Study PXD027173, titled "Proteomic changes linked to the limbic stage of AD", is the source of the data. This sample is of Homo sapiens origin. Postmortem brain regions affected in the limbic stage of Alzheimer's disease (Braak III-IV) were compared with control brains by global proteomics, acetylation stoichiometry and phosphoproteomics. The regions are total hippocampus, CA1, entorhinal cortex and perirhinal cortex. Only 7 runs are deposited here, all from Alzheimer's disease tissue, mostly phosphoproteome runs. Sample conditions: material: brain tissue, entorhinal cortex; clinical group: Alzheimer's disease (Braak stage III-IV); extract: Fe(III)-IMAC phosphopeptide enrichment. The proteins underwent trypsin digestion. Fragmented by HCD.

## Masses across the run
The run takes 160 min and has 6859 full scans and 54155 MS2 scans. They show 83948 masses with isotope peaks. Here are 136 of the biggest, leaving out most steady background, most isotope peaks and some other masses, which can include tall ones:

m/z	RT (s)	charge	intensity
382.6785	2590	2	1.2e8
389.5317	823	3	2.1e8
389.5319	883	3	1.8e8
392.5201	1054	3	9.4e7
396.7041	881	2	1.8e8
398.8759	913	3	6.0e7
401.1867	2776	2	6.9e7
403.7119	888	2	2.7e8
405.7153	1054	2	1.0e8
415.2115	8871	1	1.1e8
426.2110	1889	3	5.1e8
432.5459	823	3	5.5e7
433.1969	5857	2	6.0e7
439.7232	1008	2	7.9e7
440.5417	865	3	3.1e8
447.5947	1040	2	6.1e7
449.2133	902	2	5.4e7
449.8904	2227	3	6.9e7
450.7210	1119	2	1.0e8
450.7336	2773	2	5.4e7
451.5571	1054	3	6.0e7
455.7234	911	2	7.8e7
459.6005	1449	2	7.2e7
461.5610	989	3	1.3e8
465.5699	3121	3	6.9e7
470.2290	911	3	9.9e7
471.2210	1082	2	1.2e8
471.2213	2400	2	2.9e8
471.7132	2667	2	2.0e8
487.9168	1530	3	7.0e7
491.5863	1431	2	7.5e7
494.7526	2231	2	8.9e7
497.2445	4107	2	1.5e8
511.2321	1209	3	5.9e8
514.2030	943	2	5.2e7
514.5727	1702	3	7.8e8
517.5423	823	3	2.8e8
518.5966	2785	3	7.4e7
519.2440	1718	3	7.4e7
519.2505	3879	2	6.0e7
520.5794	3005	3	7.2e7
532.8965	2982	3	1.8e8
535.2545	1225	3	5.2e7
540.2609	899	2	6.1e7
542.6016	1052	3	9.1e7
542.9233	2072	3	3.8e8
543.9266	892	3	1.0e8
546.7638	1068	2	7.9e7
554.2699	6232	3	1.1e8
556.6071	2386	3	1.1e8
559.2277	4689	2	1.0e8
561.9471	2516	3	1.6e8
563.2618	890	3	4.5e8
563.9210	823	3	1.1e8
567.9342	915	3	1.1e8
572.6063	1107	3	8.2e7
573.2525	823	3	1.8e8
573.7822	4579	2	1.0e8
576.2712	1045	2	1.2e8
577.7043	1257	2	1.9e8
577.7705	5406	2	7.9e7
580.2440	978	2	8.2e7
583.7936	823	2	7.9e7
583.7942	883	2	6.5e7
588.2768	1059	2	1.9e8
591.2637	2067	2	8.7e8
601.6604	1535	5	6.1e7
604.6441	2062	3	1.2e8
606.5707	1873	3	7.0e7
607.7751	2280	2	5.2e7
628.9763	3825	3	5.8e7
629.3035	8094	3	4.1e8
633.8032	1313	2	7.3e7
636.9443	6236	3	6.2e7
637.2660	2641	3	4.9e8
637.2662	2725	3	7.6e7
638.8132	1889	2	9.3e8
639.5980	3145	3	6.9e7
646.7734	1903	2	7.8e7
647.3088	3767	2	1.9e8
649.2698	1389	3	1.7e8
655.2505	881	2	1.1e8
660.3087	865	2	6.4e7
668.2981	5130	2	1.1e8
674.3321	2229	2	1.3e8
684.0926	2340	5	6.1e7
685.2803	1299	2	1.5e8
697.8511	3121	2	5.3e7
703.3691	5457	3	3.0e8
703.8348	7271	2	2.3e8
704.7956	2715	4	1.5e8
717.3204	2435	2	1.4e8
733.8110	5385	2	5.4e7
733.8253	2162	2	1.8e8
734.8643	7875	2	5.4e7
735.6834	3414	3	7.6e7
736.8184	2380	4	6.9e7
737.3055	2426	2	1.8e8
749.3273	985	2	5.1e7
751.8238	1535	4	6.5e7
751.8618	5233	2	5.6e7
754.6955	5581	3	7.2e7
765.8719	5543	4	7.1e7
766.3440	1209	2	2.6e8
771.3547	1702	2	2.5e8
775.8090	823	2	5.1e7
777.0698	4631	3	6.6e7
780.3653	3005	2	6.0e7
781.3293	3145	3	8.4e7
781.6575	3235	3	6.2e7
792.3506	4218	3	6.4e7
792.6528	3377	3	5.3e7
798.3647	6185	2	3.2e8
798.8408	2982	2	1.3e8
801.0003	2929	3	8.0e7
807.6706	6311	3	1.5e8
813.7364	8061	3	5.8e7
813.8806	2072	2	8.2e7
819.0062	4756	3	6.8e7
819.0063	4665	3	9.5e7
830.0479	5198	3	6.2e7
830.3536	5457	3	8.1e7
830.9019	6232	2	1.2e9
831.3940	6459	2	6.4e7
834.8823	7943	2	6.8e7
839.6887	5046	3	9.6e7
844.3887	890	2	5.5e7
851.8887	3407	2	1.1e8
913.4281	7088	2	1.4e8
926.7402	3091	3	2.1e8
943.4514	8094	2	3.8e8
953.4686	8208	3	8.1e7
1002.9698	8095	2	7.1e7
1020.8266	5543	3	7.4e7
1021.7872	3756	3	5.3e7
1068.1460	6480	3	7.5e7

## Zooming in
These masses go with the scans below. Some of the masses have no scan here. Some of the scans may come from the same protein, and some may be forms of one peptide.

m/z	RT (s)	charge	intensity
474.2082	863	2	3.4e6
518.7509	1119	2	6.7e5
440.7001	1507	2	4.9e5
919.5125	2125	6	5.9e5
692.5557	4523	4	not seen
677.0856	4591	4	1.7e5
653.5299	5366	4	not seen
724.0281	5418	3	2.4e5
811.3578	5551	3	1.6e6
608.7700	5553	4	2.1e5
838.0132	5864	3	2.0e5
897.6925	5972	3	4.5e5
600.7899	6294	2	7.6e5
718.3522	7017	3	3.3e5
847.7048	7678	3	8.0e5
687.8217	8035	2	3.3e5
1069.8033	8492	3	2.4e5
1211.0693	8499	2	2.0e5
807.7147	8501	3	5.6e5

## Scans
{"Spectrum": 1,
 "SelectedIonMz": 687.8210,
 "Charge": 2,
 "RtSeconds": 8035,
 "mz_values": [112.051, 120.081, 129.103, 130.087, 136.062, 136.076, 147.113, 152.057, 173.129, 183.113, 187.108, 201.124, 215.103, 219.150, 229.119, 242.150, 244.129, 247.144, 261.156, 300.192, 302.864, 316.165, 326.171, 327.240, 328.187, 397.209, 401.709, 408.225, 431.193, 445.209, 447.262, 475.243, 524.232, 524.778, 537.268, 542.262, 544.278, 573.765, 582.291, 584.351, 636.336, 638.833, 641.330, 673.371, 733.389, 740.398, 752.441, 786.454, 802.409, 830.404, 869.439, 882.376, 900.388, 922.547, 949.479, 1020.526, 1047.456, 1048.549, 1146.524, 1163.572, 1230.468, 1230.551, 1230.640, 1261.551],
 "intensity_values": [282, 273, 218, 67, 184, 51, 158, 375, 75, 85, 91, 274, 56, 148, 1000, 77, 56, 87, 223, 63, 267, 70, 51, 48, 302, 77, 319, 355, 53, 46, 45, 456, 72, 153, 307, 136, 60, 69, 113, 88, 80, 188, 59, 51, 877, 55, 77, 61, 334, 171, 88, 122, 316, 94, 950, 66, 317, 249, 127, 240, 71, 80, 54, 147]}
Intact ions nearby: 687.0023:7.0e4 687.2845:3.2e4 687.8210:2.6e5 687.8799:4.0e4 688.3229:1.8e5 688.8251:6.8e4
Annotated peaks:
| m/z | ion |
|---|---|
| 147.113 | y1+ |
| 261.156 | y2+ |
| 408.225 | y3+ |
| 537.268 | y4+ |
| 636.336 | y5+ |
| 733.389 | y6+ |
| 900.388 | y7+ |
| 1047.456 | y8+ |
| 524.232 | y8++ |
| 1146.524 | y9+ |
| 573.765 | y9++ |
| 1261.551 | y10+ |
| 229.119 | b2+ |
| 328.187 | b3+ |
| 129.103 | y1-H2O+ |
| 130.087 | y1-NH3+ |
| 244.129 | y2-NH3+ |
| 802.409 | y7-H3PO4+ |
| 882.376 | y7-H2O+ |
| 401.709 | y7-H3PO4++ |
| 949.479 | y8-H3PO4+ |
| 475.243 | y8-H3PO4++ |
| 1048.549 | y9-H3PO4+ |
| 524.778 | y9-H3PO4++ |
| 1163.572 | y10-H3PO4+ |
| 582.291 | y10-H3PO4++ |
| 544.278 | b5-H3PO4+ |
| 641.330 | b6-H3PO4+ |
| 740.398 | b7-H3PO4+ |
| 869.439 | b8-H3PO4+ |
| 201.124 | a2+ |
| 300.192 | a3+ |
| 638.833 | precursor-H3PO4++ |
| 187.108 | int DV-CO |
| 215.103 | int DV |
| 219.150 | int VF-CO |
| 247.144 | int VF |
| 326.171 | int PVE |
| 120.081 | immonium F |
Matches:
#1 IDVFS(+79.97)PVEFNK - 99%
Source protein: Vacuolar protein sorting-associated protein 51 homolog (VPS51, Q9UID3)

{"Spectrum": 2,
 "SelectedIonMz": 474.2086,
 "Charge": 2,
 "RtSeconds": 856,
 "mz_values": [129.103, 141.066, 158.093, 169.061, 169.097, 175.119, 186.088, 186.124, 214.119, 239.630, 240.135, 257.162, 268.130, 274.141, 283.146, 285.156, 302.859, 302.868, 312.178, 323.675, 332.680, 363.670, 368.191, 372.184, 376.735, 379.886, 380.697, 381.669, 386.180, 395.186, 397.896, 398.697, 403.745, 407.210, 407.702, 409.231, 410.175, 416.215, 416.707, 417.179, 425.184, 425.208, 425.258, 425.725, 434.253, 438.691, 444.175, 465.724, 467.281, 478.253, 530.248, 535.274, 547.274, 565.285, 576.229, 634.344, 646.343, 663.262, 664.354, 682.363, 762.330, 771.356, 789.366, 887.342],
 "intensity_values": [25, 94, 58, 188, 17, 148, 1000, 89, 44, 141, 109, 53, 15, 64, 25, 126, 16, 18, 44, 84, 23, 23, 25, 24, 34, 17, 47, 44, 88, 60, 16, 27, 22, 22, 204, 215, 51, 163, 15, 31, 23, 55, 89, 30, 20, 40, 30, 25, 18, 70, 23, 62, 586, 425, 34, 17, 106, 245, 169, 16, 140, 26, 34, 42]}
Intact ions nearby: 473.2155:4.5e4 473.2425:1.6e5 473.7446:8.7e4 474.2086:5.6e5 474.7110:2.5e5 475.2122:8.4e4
Annotated peaks:
| m/z | ion |
|---|---|
| 175.119 | y1+ |
| 312.178 | y2+ |
| 409.231 | y3+ |
| 576.229 | y4+ |
| 663.262 | y5+ |
| 762.330 | y6+ |
| 381.669 | y6++ |
| 438.691 | y7++ |
| 186.088 | b2+ |
| 285.156 | b3+ |
| 372.184 | b4+ |
| 478.253 | y4-H3PO4+ |
| 239.630 | y4-H3PO4++ |
| 565.285 | y5-H3PO4+ |
| 283.146 | y5-H3PO4++ |
| 664.354 | y6-H3PO4+ |
| 332.680 | y6-H3PO4++ |
| 169.061 | b2-NH3+ |
| 268.130 | b3-NH3+ |
| 158.093 | a2+ |
| 257.162 | a3+ |
| 186.124 | int NV-CO |
| 214.119 | int NV |
Matches:
#1 ANVSS(+79.97)PHR - 99%
Source protein: Proteasome inhibitor PI31 subunit (PSMF1, Q92530)

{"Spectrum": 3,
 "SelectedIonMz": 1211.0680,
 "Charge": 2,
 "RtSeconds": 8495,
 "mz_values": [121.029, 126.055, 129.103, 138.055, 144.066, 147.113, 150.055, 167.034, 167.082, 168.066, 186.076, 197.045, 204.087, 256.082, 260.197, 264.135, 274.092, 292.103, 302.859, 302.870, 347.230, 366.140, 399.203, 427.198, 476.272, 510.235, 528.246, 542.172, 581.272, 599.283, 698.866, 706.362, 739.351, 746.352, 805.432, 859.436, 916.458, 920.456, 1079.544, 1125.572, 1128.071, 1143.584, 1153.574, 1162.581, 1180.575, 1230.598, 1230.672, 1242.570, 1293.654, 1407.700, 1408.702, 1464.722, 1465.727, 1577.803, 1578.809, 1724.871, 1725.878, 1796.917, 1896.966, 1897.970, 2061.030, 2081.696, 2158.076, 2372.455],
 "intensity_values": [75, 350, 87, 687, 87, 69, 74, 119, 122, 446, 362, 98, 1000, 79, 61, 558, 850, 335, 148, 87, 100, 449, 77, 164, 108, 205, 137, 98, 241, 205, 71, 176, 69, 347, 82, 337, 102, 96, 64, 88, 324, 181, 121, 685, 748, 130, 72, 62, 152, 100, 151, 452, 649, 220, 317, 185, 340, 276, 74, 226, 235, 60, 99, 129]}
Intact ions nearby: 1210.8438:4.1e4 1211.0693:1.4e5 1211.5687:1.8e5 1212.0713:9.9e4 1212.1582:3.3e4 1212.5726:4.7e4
Annotated peaks:
| m/z | ion |
|---|---|
| 147.113 | y1+ |
| 260.197 | y2+ |
| 347.230 | y3+ |
| 476.272 | y4+ |
| 706.362 | y6+ |
| 805.432 | y7+ |
| 920.456 | y8+ |
| 1180.575 | y10+ |
| 1293.654 | y11+ |
| 1407.700 | y12+ |
| 1464.722 | y13+ |
| 1577.803 | y14+ |
| 1724.871 | y15+ |
| 1896.966 | y17+ |
| 129.103 | y1-H2O+ |
| 167.082 | b2-H3PO4+ |
| 264.135 | b3-H3PO4+ |
| 427.198 | b4-H3PO4+ |
| 528.246 | b5-H3PO4+ |
| 599.283 | b6-H3PO4+ |
| 746.352 | b7-H3PO4+ |
| 859.436 | b8-H3PO4+ |
| 916.458 | b9-H3PO4+ |
| 1143.584 | b11-H3PO4+ |
| 1408.702 | y12+ iso1 |
| 1465.727 | y13+ iso1 |
| 1578.809 | y14+ iso1 |
| 1725.878 | y15+ iso1 |
Matches:
#1 S(+79.97)PPYTAFLGNLPYDVTEESIK - 99%
Source protein: Eukaryotic translation initiation factor 4B (EIF4B, P23588)

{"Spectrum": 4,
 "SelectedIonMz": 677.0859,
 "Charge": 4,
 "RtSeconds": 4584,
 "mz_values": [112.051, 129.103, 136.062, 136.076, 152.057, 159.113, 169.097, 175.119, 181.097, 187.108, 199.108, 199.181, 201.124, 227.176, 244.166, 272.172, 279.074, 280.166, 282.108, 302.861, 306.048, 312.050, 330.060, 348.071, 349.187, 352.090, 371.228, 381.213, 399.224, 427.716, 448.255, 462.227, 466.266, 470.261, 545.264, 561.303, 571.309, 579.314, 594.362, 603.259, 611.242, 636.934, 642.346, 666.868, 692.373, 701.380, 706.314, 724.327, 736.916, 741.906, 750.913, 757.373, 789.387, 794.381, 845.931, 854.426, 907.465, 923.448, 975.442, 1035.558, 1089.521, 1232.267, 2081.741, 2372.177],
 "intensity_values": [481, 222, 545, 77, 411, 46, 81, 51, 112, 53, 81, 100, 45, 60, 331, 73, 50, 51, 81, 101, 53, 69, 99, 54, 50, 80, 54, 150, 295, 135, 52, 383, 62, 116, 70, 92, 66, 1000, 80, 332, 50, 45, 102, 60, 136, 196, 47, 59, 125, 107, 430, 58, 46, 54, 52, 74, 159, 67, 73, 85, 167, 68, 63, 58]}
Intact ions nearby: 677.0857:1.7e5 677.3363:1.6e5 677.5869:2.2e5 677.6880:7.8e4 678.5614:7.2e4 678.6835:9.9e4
Annotated peaks: no assignments
Matches: unassigned

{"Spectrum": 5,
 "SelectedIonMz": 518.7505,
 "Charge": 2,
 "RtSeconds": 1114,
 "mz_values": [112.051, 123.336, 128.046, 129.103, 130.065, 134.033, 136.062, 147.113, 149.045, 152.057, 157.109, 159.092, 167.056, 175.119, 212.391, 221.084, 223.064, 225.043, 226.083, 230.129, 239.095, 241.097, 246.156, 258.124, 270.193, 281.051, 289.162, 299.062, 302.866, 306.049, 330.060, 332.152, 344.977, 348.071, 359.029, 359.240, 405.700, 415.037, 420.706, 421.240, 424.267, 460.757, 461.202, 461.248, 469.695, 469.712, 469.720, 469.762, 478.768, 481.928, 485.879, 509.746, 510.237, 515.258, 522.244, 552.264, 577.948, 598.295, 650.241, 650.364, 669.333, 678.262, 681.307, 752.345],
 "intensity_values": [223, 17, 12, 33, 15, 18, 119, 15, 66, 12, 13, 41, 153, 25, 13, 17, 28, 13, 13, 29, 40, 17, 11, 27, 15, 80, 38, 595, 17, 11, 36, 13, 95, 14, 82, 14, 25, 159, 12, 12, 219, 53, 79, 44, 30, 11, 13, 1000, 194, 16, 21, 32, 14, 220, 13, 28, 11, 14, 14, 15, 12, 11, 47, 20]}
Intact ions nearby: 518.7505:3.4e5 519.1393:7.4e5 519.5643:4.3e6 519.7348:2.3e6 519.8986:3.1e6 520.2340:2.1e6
Annotated peaks:
| m/z | ion |
|---|---|
| 175.119 | y1+ |
| 289.162 | y3+ |
| 515.258 | y5+ |
| 270.193 | b2+ |
| 522.244 | b4+ |
| 157.109 | y1-H2O+ |
| 598.295 | y6-H3PO4+ |
| 678.262 | y6-H2O+ |
| 669.333 | y7-H3PO4+ |
| 424.267 | b4-H3PO4+ |
| 650.364 | b6-H3PO4+ |
| 469.762 | precursor-H3PO4++ |
| 509.746 | precursor-H2O++ |
| 510.237 | precursor-NH3++ |
Matches:
#1 RLAT(+79.97)PEGGR - 99%
Source protein: Adhesion G protein-coupled receptor A1 (ADGRA1, Q86SQ6)

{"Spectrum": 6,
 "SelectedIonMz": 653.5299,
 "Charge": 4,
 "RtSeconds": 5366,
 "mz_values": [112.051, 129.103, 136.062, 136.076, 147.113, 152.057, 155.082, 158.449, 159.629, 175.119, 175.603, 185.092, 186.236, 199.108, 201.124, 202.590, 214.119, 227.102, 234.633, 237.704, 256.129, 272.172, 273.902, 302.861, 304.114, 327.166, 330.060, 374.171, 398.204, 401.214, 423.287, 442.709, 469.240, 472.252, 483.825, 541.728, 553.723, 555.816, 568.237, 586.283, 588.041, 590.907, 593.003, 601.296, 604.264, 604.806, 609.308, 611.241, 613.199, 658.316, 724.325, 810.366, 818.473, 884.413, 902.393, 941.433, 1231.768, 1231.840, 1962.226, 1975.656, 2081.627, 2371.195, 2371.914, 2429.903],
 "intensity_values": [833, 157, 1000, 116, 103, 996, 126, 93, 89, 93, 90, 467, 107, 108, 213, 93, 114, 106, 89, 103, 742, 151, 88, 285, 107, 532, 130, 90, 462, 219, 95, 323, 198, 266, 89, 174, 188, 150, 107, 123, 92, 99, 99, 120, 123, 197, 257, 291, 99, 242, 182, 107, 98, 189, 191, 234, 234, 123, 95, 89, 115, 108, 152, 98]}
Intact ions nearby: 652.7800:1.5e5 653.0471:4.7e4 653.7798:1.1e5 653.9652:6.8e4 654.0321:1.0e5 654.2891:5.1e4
Annotated peaks:
| m/z | ion |
|---|---|
| 175.119 | y1+ |
| 401.214 | y3+ |
| 472.252 | y4+ |
| 601.296 | y5+ |
| 658.316 | y6+ |
| 884.413 | y8+ |
| 442.709 | y8++ |
| 941.433 | y9+ |
| 185.092 | b2+ |
| 256.129 | b3+ |
| 327.166 | b4+ |
| 398.204 | b5+ |
| 469.240 | b6+ |
| 902.393 | y19-H3PO4++ |
| 214.119 | int AAA |
Matches:
#1 (+42.01)-AAAAAAGPSPGSGPGDS(+79.97)PEGPEGEAPER - 60%
#2 (+42.01)-AAAAAAGPSPGS(+79.97)GPGDSPEGPEGEAPER - 15%
#3 (+42.01)-AAAAAAGPS(+79.97)PGSGPGDSPEGPEGEAPER - 15%
Source protein: Vacuolar protein sorting-associated protein 51 homolog (VPS51, Q9UID3)

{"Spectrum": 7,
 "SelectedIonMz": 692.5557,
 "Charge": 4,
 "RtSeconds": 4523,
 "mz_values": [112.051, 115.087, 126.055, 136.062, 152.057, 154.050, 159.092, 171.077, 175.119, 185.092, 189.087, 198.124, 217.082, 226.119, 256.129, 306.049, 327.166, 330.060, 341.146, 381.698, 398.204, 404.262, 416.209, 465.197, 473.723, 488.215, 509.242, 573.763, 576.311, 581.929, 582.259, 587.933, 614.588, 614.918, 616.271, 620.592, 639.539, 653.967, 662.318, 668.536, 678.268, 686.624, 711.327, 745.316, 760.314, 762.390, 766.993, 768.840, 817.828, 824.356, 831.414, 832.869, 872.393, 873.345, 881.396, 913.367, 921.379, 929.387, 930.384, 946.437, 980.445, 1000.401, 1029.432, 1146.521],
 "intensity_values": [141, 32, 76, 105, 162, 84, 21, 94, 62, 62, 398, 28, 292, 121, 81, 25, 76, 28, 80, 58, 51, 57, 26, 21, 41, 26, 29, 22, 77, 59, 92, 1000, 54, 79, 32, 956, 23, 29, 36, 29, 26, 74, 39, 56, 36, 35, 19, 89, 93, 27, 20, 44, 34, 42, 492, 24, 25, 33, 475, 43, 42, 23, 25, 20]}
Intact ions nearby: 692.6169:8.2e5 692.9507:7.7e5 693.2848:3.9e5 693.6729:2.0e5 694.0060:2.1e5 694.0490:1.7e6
Annotated peaks:
| m/z | ion |
|---|---|
| 175.119 | y1+ |
| 662.318 | y12++ |
| 1029.432 | y20++ |
| 686.624 | y20+++ |
| 766.993 | y23+++ |
| 185.092 | b2+ |
| 256.129 | b3+ |
| 327.166 | b4+ |
| 398.204 | b5+ |
| 980.445 | y20-H3PO4++ |
Matches:
#1 (+42.01)-AAAAAAGPSPGSGPGDS(+79.97)PEGPEGEAPERR - 75%
#2 (+42.01)-AAAAAAGPSPGS(+79.97)GPGDSPEGPEGEAPERR - 10%
Source protein: Vacuolar protein sorting-associated protein 51 homolog (VPS51, Q9UID3)

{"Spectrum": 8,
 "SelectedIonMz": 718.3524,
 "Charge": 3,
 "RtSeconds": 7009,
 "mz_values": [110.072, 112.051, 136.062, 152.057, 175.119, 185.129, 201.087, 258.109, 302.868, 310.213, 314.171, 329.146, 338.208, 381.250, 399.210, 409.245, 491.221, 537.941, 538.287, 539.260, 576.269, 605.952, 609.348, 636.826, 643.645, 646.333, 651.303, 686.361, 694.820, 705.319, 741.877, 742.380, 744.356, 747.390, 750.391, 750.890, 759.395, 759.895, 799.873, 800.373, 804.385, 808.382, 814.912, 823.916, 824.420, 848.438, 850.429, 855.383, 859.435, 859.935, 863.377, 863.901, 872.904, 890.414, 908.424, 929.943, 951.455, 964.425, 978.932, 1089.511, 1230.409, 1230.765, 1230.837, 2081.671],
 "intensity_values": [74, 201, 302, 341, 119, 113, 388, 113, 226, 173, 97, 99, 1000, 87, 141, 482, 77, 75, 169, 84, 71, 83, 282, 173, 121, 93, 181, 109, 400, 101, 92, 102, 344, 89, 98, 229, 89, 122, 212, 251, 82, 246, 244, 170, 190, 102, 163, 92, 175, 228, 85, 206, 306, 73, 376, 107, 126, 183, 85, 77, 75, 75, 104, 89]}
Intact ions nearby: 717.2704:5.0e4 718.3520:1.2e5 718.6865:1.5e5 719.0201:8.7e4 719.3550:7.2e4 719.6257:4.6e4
Annotated peaks:
| m/z | ion |
|---|---|
| 175.119 | y1+ |
| 399.210 | y3+ |
| 609.348 | y5+ |
| 863.377 | y7+ |
| 964.425 | y8+ |
| 539.260 | y9++ |
| 651.303 | y11++ |
| 694.820 | y12++ |
| 744.356 | y13++ |
| 808.382 | y14++ |
| 872.904 | y15++ |
| 908.424 | y16++ |
| 605.952 | y16+++ |
| 643.645 | y17+++ |
| 338.208 | b3+ |
| 409.245 | b4+ |
| 538.287 | b5+ |
| 759.395 | y14-H3PO4++ |
| 799.873 | y14-NH3++ |
| 823.916 | y15-H3PO4++ |
| 863.901 | y15-H2O++ |
| 859.435 | y16-H3PO4++ |
| 310.213 | a3+ |
| 381.250 | a4+ |
| 185.129 | int LA |
| 201.087 | int AE |
| 258.109 | int EQ |
| 314.171 | int LAE |
| 329.146 | int AEQ |
| 110.072 | immonium H |
| 759.895 | y14-H3PO4++ iso1 |
| 800.373 | y14-NH3++ iso1 |
| 824.420 | y15-H3PO4++ iso1 |
| 859.935 | y16-H3PO4++ iso1 |
Matches:
#1 (-17.03)-QLLAEQVSSHITSS(+79.97)PLHSR - 85%
#2 (-17.03)-QLLAEQVSSHITS(+79.97)SPLHSR - 15%
Source protein: Syntaxin-16 (STX16, O14662)

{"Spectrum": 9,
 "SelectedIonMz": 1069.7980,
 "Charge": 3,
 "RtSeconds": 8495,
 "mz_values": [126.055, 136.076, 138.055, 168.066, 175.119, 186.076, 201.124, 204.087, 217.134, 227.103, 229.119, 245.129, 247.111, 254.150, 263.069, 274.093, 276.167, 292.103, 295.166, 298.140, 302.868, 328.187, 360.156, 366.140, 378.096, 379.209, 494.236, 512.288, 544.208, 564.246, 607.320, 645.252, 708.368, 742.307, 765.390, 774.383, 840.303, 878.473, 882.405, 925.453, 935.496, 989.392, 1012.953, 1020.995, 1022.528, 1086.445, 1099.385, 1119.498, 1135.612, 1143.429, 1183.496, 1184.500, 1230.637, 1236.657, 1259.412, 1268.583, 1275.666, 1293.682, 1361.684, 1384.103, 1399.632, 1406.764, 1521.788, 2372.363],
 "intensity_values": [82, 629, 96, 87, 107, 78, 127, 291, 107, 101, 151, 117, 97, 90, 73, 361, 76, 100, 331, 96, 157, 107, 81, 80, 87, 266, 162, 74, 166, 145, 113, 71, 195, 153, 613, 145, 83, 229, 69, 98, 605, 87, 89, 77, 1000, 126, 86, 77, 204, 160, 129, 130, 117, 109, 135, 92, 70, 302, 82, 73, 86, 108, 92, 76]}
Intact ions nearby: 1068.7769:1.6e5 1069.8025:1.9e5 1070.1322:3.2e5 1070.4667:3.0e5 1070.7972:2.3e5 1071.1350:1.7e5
Annotated peaks:
| m/z | ion |
|---|---|
| 295.166 | y2+ |
| 989.392 | y8+ |
| 1086.445 | y9+ |
| 1183.496 | y10+ |
| 360.156 | b3+ |
| 564.246 | b5+ |
| 774.383 | b7+ |
| 1119.498 | y10-CH4SO+ |
| 136.076 | immonium Y |
| 1184.500 | y10+ iso1 |
Matches:
#1 FDPFGPIGTS(+79.97)PPGPNPDHLPPPGYDDM(+15.99)YL at M+1 - 65%
#2 FDPFGPIGT(+79.97)SPPGPN(+0.98)PDHLPPPGYDDM(+15.99)YL - 15%
#3 FDPFGPIGT(+79.97)SPPGPNPDHLPPPGYDDM(+15.99)YL at M+1 - 5%
Source protein: Proteasome inhibitor PI31 subunit (PSMF1, Q92530)

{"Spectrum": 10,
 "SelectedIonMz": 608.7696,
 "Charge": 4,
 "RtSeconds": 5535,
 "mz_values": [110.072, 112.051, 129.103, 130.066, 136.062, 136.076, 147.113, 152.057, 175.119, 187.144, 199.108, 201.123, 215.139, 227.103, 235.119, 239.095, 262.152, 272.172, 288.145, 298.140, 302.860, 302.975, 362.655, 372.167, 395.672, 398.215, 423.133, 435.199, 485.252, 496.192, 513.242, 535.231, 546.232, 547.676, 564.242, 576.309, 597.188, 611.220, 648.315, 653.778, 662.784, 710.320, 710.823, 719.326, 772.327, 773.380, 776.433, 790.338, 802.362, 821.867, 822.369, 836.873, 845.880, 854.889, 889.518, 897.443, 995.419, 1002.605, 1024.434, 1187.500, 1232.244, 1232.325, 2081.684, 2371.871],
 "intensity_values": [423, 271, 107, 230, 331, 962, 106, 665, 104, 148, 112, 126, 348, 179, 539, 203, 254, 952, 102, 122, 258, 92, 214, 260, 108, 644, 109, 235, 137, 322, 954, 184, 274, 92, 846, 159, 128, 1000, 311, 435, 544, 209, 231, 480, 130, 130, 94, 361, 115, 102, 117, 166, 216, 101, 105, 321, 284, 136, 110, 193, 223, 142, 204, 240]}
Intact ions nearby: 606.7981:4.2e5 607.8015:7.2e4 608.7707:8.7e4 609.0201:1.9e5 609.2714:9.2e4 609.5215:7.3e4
Annotated peaks:
| m/z | ion |
|---|---|
| 175.119 | y1+ |
| 272.172 | y2+ |
| 496.192 | y4+ |
| 611.220 | y5+ |
| 362.655 | y6++ |
| 995.419 | y9+ |
| 821.867 | y14++ |
| 235.119 | b2+ |
| 435.199 | b4+ |
| 564.242 | b5+ |
| 790.338 | b7+ |
| 395.672 | b7++ |
| 1024.434 | b9+ |
| 1187.500 | b10+ |
| 662.784 | b11++ |
| 719.326 | b12++ |
| 854.889 | b15++ |
| 398.215 | y4-H3PO4+ |
| 513.242 | y5-H3PO4+ |
| 897.443 | y9-H3PO4+ |
| 288.145 | b3-H2O+ |
| 546.232 | b5-H2O+ |
| 772.327 | b7-H2O+ |
| 653.778 | b11-H2O++ |
| 710.320 | b12-H2O++ |
| 802.362 | b14-H2O++ |
| 845.880 | b15-H2O++ |
| 199.108 | int EP-CO |
| 201.123 | int SL |
| 227.103 | int EP |
| 298.140 | int PAE |
| 372.167 | int AYH |
| 485.252 | int AYHI |
| 535.231 | int YAYH |
| 110.072 | immonium H |
| 136.076 | immonium Y |
| 710.823 | b12-H2O++ iso1 |
| 822.369 | y14++ iso1 |
Matches:
#1 HPAEEPEYAYHIPSSLDGS(+79.97)PR - 99%
Source protein: Adhesion G protein-coupled receptor A1 (ADGRA1, Q86SQ6)

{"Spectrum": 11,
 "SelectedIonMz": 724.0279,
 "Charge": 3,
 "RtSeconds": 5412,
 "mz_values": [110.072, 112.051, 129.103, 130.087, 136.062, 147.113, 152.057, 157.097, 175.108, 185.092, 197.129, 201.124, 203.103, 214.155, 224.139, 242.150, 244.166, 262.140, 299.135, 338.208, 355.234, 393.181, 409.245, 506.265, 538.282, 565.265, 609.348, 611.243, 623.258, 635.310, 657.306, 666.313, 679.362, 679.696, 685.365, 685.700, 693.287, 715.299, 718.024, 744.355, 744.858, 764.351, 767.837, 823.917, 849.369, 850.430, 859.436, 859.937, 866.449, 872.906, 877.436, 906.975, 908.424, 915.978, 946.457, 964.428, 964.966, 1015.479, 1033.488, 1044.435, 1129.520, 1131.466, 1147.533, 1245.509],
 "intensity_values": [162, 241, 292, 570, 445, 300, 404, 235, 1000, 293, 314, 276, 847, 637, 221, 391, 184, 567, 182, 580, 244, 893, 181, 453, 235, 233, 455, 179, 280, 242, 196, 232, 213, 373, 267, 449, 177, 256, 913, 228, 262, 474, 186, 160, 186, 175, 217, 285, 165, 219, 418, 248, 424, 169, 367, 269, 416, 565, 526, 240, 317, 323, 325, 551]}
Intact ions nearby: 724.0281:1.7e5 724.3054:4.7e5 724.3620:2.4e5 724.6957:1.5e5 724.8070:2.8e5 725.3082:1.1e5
Relative to scan 8, this peptide measures about 17.03 Da heavier. The peaks in common include scan 8's y5+, y8+, y13++, y15++ and y16++. Moved by the same mass: that scan's b3+ to 355.234.
Annotated peaks:
| m/z | ion |
|---|---|
| 609.348 | y5+ |
| 964.428 | y8+ |
| 744.355 | y13++ |
| 872.906 | y15++ |
| 908.424 | y16++ |
| 964.966 | y17++ |
| 242.150 | b2+ |
| 355.234 | b3+ |
| 866.449 | y8-H3PO4+ |
| 823.917 | y15-H3PO4++ |
| 859.436 | y16-H3PO4++ |
| 915.978 | y17-H3PO4++ |
| 224.139 | b2-H2O+ |
| 338.208 | b3-NH3+ |
| 409.245 | b4-NH3+ |
| 877.436 | b16-H2O++ |
| 946.457 | b17-NH3++ |
| 214.155 | a2+ |
| 718.024 | precursor-H2O+++ |
| 110.072 | immonium H |
| 744.858 | y13++ iso1 |
| 859.937 | y16-H3PO4++ iso1 |
Matches:
#1 QLLAEQVSSHITSS(+79.97)PLHSR - 75%
#2 QLLAEQVSSHITS(+79.97)SPLHSR - 10%
Source protein: Syntaxin-16 (STX16, O14662)

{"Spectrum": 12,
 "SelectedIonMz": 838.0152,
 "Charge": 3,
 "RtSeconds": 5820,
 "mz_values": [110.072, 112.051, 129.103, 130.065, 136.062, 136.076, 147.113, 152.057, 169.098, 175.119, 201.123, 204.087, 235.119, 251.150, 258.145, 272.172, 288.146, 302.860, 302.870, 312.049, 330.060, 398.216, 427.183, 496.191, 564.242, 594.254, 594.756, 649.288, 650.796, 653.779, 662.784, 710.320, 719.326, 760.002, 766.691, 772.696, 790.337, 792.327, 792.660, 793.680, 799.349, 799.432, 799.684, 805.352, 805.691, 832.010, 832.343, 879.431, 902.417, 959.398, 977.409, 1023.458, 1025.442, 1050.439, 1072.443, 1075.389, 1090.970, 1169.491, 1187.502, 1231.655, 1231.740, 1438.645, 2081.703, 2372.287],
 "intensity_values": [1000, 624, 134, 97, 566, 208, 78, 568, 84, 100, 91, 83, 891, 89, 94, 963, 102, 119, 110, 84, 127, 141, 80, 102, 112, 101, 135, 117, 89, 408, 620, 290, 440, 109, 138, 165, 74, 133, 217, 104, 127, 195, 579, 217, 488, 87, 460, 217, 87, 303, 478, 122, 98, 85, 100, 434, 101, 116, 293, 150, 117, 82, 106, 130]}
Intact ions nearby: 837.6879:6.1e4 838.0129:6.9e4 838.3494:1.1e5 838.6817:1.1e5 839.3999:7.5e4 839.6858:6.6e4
Relative to scan 10, the neutral mass is about 79.97 Da heavier. Recurring here: that scan's b5+, b7+, b10+, b11++, b12++, y1+, y2+ and y4+. Moved by the same mass: scan 10's y9+ to 1075.389.
Annotated peaks:
| m/z | ion |
|---|---|
| 175.119 | y1+ |
| 272.172 | y2+ |
| 496.191 | y4+ |
| 1075.389 | y9+ |
| 792.327 | y20+++ |
| 235.119 | b2+ |
| 564.242 | b5+ |
| 790.337 | b7+ |
| 1187.502 | b10+ |
| 594.254 | b10++ |
| 662.784 | b11++ |
| 719.326 | b12++ |
| 398.216 | y4-H3PO4+ |
| 977.409 | y9-H3PO4+ |
| 288.146 | b3-H2O+ |
| 1169.491 | b10-H2O+ |
| 653.779 | b11-H2O++ |
| 710.320 | b12-H2O++ |
| 902.417 | b16-H3PO4++ |
| 805.352 | precursor-H3PO4+++ |
| 832.010 | precursor-H2O+++ |
| 832.343 | precursor-NH3+++ |
| 169.098 | int PA |
| 251.150 | int HI |
| 427.183 | int PAEE |
| 110.072 | immonium H |
| 136.076 | immonium Y |
| 594.756 | b10++ iso1 |
| 792.660 | y20+++ iso1 |
| 805.691 | precursor-H3PO4+++ iso1 |
Matches:
#1 HPAEEPEYAYHIPSS(+79.97)LDGS(+79.97)PR - 70%
#2 HPAEEPEYAYHIPS(+79.97)SLDGS(+79.97)PR - 30%
Source protein: Adhesion G protein-coupled receptor A1 (ADGRA1, Q86SQ6)

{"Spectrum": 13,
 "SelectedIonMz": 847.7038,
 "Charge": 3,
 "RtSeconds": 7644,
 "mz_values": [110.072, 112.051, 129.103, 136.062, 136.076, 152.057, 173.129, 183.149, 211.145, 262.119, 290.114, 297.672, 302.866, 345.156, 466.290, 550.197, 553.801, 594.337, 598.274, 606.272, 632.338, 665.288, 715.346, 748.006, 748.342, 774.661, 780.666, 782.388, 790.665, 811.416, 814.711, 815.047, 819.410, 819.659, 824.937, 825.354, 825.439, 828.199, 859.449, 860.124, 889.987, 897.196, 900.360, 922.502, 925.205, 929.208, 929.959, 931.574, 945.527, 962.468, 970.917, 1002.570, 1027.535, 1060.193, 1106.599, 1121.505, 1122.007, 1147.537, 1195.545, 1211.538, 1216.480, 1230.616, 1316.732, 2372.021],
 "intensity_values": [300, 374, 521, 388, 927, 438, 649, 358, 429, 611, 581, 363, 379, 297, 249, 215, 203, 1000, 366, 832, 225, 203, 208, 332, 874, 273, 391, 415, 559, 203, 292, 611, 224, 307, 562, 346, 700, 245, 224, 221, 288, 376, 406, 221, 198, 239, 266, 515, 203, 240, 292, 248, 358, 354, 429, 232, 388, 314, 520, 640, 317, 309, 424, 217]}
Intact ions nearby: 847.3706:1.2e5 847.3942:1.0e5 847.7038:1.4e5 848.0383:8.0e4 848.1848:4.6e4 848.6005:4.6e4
Annotated peaks: no assignments
Matches: no peptide assigned

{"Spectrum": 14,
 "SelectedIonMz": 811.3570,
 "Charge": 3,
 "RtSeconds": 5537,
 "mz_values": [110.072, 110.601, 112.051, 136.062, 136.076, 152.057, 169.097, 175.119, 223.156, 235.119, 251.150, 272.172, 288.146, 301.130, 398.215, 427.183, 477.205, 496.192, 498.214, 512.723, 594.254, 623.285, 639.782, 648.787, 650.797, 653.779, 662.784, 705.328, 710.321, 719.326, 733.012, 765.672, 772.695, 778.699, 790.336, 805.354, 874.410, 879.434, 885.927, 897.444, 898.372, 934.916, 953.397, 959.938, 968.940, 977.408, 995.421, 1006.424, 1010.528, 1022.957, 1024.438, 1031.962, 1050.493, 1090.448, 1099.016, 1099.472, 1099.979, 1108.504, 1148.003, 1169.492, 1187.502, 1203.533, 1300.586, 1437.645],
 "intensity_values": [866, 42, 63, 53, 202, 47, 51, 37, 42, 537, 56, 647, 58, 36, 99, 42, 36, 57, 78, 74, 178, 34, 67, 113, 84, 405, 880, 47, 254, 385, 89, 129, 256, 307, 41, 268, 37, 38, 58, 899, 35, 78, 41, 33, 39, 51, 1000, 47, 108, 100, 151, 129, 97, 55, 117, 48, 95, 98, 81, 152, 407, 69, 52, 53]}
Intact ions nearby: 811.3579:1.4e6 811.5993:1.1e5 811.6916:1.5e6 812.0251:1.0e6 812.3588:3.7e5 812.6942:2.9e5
Same neutral mass as scan 10, in a different charge state and at about the same time. The peaks in common include that scan's b9+, b10+, b11++, b12++, y1+, y2+, y4+ and y9+.
Annotated peaks:
| m/z | ion |
|---|---|
| 175.119 | y1+ |
| 272.172 | y2+ |
| 496.192 | y4+ |
| 898.372 | y8+ |
| 995.421 | y9+ |
| 498.214 | y9++ |
| 1108.504 | y10+ |
| 623.285 | y11++ |
| 934.916 | y16++ |
| 1099.472 | y19++ |
| 1148.003 | y20++ |
| 765.672 | y20+++ |
| 235.119 | b2+ |
| 790.336 | b7+ |
| 953.397 | b8+ |
| 477.205 | b8++ |
| 1024.438 | b9+ |
| 512.723 | b9++ |
| 1187.502 | b10+ |
| 594.254 | b10++ |
| 662.784 | b11++ |
| 1437.645 | b12+ |
| 719.326 | b12++ |
| 968.940 | b17++ |
| 398.215 | y4-H3PO4+ |
| 897.444 | y9-H3PO4+ |
| 977.408 | y9-H2O+ |
| 1010.528 | y10-H3PO4+ |
| 885.927 | y16-H3PO4++ |
| 1050.493 | y19-H3PO4++ |
| 1099.016 | y20-H3PO4++ |
| 288.146 | b3-H2O+ |
| 1006.424 | b9-H2O+ |
| 1169.492 | b10-H2O+ |
| 653.779 | b11-H2O++ |
| 710.321 | b12-H2O++ |
| 959.938 | b17-H2O++ |
| 1031.962 | b19-H3PO4++ |
| 778.699 | precursor-H3PO4+++ |
| 805.354 | precursor-H2O+++ |
| 169.097 | int PA |
| 223.156 | int HI-CO |
| 251.150 | int HI |
| 301.130 | int YH |
| 427.183 | int PAEE |
| 110.072 | immonium H |
| 136.076 | immonium Y |
| 1099.979 | y19++ iso1 |
Matches:
#1 HPAEEPEYAYHIPSSLDGS(+79.97)PR - 99%
Source protein: Adhesion G protein-coupled receptor A1 (ADGRA1, Q86SQ6)

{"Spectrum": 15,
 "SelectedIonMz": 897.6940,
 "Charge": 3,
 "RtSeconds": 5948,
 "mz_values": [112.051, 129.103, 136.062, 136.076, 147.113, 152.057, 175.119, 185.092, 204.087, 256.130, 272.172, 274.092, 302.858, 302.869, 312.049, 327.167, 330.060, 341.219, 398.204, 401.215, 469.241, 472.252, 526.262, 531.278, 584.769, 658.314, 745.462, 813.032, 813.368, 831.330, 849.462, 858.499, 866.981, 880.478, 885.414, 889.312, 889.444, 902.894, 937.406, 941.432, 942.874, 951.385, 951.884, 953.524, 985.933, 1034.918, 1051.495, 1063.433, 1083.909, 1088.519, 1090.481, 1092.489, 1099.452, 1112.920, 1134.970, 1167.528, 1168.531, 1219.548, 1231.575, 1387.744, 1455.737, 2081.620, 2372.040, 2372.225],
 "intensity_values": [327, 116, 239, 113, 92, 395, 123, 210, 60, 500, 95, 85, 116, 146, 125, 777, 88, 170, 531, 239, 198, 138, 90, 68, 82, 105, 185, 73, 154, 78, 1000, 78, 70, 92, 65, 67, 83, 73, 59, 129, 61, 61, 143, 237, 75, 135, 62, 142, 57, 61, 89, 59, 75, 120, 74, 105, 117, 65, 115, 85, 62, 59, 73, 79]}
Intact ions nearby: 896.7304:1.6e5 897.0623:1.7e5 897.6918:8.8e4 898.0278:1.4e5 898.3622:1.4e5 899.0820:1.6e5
Annotated peaks:
| m/z | ion |
|---|---|
| 175.119 | y1+ |
| 401.215 | y3+ |
| 472.252 | y4+ |
| 658.314 | y6+ |
| 941.432 | y9+ |
| 1167.528 | y11+ |
| 951.385 | y19++ |
| 185.092 | b2+ |
| 256.130 | b3+ |
| 327.167 | b4+ |
| 398.204 | b5+ |
| 469.241 | b6+ |
| 526.262 | b7+ |
| 942.874 | y19-NH3++ |
| 1168.531 | y11+ iso1 |
Matches:
#1 (+42.01)-AAAAAAGPS(+79.97)PGSGPGDS(+79.97)PEGPEGEAPER - 70%
#2 (+42.01)-AAAAAAGPS(+79.97)PGS(+79.97)GPGDSPEGPEGEAPER - 15%
Source protein: Vacuolar protein sorting-associated protein 51 homolog (VPS51, Q9UID3)

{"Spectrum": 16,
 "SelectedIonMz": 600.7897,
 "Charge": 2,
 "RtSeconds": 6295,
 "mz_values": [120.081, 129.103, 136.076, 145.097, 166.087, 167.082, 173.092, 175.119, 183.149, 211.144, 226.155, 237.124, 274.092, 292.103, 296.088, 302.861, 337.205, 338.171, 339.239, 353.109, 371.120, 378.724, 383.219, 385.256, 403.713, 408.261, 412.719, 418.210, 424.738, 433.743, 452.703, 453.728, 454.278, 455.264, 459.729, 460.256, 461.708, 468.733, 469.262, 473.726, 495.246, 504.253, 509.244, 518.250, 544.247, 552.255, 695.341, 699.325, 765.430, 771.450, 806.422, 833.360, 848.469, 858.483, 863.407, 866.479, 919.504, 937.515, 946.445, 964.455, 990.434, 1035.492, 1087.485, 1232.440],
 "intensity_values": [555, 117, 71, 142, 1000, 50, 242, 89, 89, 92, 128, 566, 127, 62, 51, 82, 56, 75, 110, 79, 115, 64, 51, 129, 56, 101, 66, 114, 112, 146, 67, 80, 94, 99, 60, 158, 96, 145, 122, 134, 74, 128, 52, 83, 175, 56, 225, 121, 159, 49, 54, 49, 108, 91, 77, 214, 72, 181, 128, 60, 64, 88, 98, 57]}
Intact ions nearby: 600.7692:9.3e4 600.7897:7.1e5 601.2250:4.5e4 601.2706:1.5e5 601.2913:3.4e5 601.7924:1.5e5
Annotated peaks:
| m/z | ion |
|---|---|
| 166.087 | y1+ |
| 237.124 | y2+ |
| 338.171 | y3+ |
| 695.341 | y6+ |
| 990.434 | y8+ |
| 1087.485 | y9+ |
| 544.247 | y9++ |
| 211.144 | b2+ |
| 339.239 | b3+ |
| 863.407 | b7+ |
| 964.455 | b8+ |
| 1035.492 | b9+ |
| 518.250 | b9++ |
| 408.261 | b4-H3PO4+ |
| 765.430 | b7-H3PO4+ |
| 383.219 | b7-H3PO4++ |
| 866.479 | b8-H3PO4+ |
| 946.445 | b8-H2O+ |
| 433.743 | b8-H3PO4++ |
| 473.726 | b8-H2O++ |
| 937.515 | b9-H3PO4+ |
| 469.262 | b9-H3PO4++ |
| 509.244 | b9-H2O++ |
| 183.149 | a2+ |
| 145.097 | int TA-CO |
| 173.092 | int TA |
| 226.155 | int PK |
| 120.081 | immonium F |
| 136.076 | immonium Y |
Matches:
#1 LPKS(+79.97)PPYTAF - 99%
Source protein: Eukaryotic translation initiation factor 4B (EIF4B, P23588)

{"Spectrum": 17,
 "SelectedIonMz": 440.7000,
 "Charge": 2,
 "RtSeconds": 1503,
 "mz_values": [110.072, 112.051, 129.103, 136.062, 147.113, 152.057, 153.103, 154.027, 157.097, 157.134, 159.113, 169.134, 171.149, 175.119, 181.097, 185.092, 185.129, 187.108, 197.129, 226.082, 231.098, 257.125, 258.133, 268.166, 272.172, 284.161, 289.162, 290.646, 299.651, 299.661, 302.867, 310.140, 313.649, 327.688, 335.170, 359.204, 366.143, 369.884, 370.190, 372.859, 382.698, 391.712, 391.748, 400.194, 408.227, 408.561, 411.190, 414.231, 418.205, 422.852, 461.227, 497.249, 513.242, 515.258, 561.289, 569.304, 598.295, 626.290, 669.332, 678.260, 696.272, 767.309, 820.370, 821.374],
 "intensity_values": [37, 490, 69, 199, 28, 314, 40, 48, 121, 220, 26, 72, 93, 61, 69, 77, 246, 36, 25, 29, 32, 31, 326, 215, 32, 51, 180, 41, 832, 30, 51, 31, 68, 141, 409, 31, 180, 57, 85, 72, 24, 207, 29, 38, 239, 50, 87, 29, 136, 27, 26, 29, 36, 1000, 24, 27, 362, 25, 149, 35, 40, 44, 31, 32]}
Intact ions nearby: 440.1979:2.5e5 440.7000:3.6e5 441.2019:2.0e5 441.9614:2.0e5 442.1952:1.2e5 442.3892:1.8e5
Compared with scan 5, this peptide measures about 156.10 Da lighter. Recurring here: scan 5's y1+, y3+ and y5+. Moved by the same mass: scan 5's b4+ to 366.143 (b3+ here).
Annotated peaks:
| m/z | ion |
|---|---|
| 175.119 | y1+ |
| 289.162 | y3+ |
| 418.205 | y4+ |
| 515.258 | y5+ |
| 258.133 | y5++ |
| 696.272 | y6+ |
| 767.309 | y7+ |
| 185.129 | b2+ |
| 366.143 | b3+ |
| 400.194 | y4-H2O+ |
| 497.249 | y5-H2O+ |
| 598.295 | y6-H3PO4+ |
| 678.260 | y6-H2O+ |
| 299.651 | y6-H3PO4++ |
| 669.332 | y7-H3PO4+ |
| 335.170 | y7-H3PO4++ |
| 268.166 | b3-H3PO4+ |
| 157.134 | a2+ |
| 391.712 | precursor-H3PO4++ |
Matches:
#1 LAT(+79.97)PEGGR - 99%
Source protein: Adhesion G protein-coupled receptor A1 (ADGRA1, Q86SQ6)

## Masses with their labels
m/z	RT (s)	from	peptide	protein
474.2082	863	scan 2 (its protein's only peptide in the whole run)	ANVSS(+79.97)PHR	PSMF1 (rests on one peptide)
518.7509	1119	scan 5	RLAT(+79.97)PEGGR	ADGRA1
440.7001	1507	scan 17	LAT(+79.97)PEGGR	ADGRA1
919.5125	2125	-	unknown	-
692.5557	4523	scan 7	(+42.01)-AAAAAAGPSPGSGPGDS(+79.97)PEGPEGEAPERR (site uncertain)	VPS51
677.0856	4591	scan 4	unknown	-
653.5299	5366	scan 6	(+42.01)-AAAAAAGPSPGSGPGDS(+79.97)PEGPEGEAPER (site uncertain)	VPS51
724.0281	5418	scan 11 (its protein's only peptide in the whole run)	QLLAEQVSSHITSS(+79.97)PLHSR (site uncertain)	STX16 (rests on one peptide)
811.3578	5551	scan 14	HPAEEPEYAYHIPSSLDGS(+79.97)PR	ADGRA1
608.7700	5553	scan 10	HPAEEPEYAYHIPSSLDGS(+79.97)PR	ADGRA1
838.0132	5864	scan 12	HPAEEPEYAYHIPSS(+79.97)LDGS(+79.97)PR (site uncertain)	ADGRA1
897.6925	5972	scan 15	(+42.01)-AAAAAAGPS(+79.97)PGSGPGDS(+79.97)PEGPEGEAPER (site uncertain)	VPS51
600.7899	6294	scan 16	LPKS(+79.97)PPYTAF	EIF4B
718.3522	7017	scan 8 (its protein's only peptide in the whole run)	(-17.03)-QLLAEQVSSHITSS(+79.97)PLHSR (site uncertain)	STX16 (rests on one peptide)
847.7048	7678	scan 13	unknown	-
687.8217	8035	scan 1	IDVFS(+79.97)PVEFNK	VPS51
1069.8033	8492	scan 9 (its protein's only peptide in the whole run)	FDPFGPIGTS(+79.97)PPGPNPDHLPPPGYDDM(+15.99)YL at M+1 (modification uncertain)	PSMF1 (rests on one peptide)
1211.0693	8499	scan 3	S(+79.97)PPYTAFLGNLPYDVTEESIK	EIF4B
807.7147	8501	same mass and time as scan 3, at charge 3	S(+79.97)PPYTAFLGNLPYDVTEESIK	EIF4B

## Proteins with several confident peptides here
- Scans 1, 6, 7 and 15: 3 peptides of Vacuolar protein sorting-associated protein 51 homolog (VPS51, Q9UID3). These scans cover residues 2-30 and 686-696 of its 782 residues.
- Scans 2 and 9: 2 peptides of Proteasome inhibitor PI31 subunit (PSMF1, Q92530). These scans cover residues 149-156 and 243-271 of its 271 residues.
- Scans 3 and 16: 2 peptides of Eukaryotic translation initiation factor 4B (EIF4B, P23588). These scans cover residues 90-113 of its 611 residues.
- Scans 5, 10, 12, 14 and 17: 3 peptides of Adhesion G protein-coupled receptor A1 (ADGRA1, Q86SQ6). These scans cover residues 220-228 and 429-449 of its 560 residues.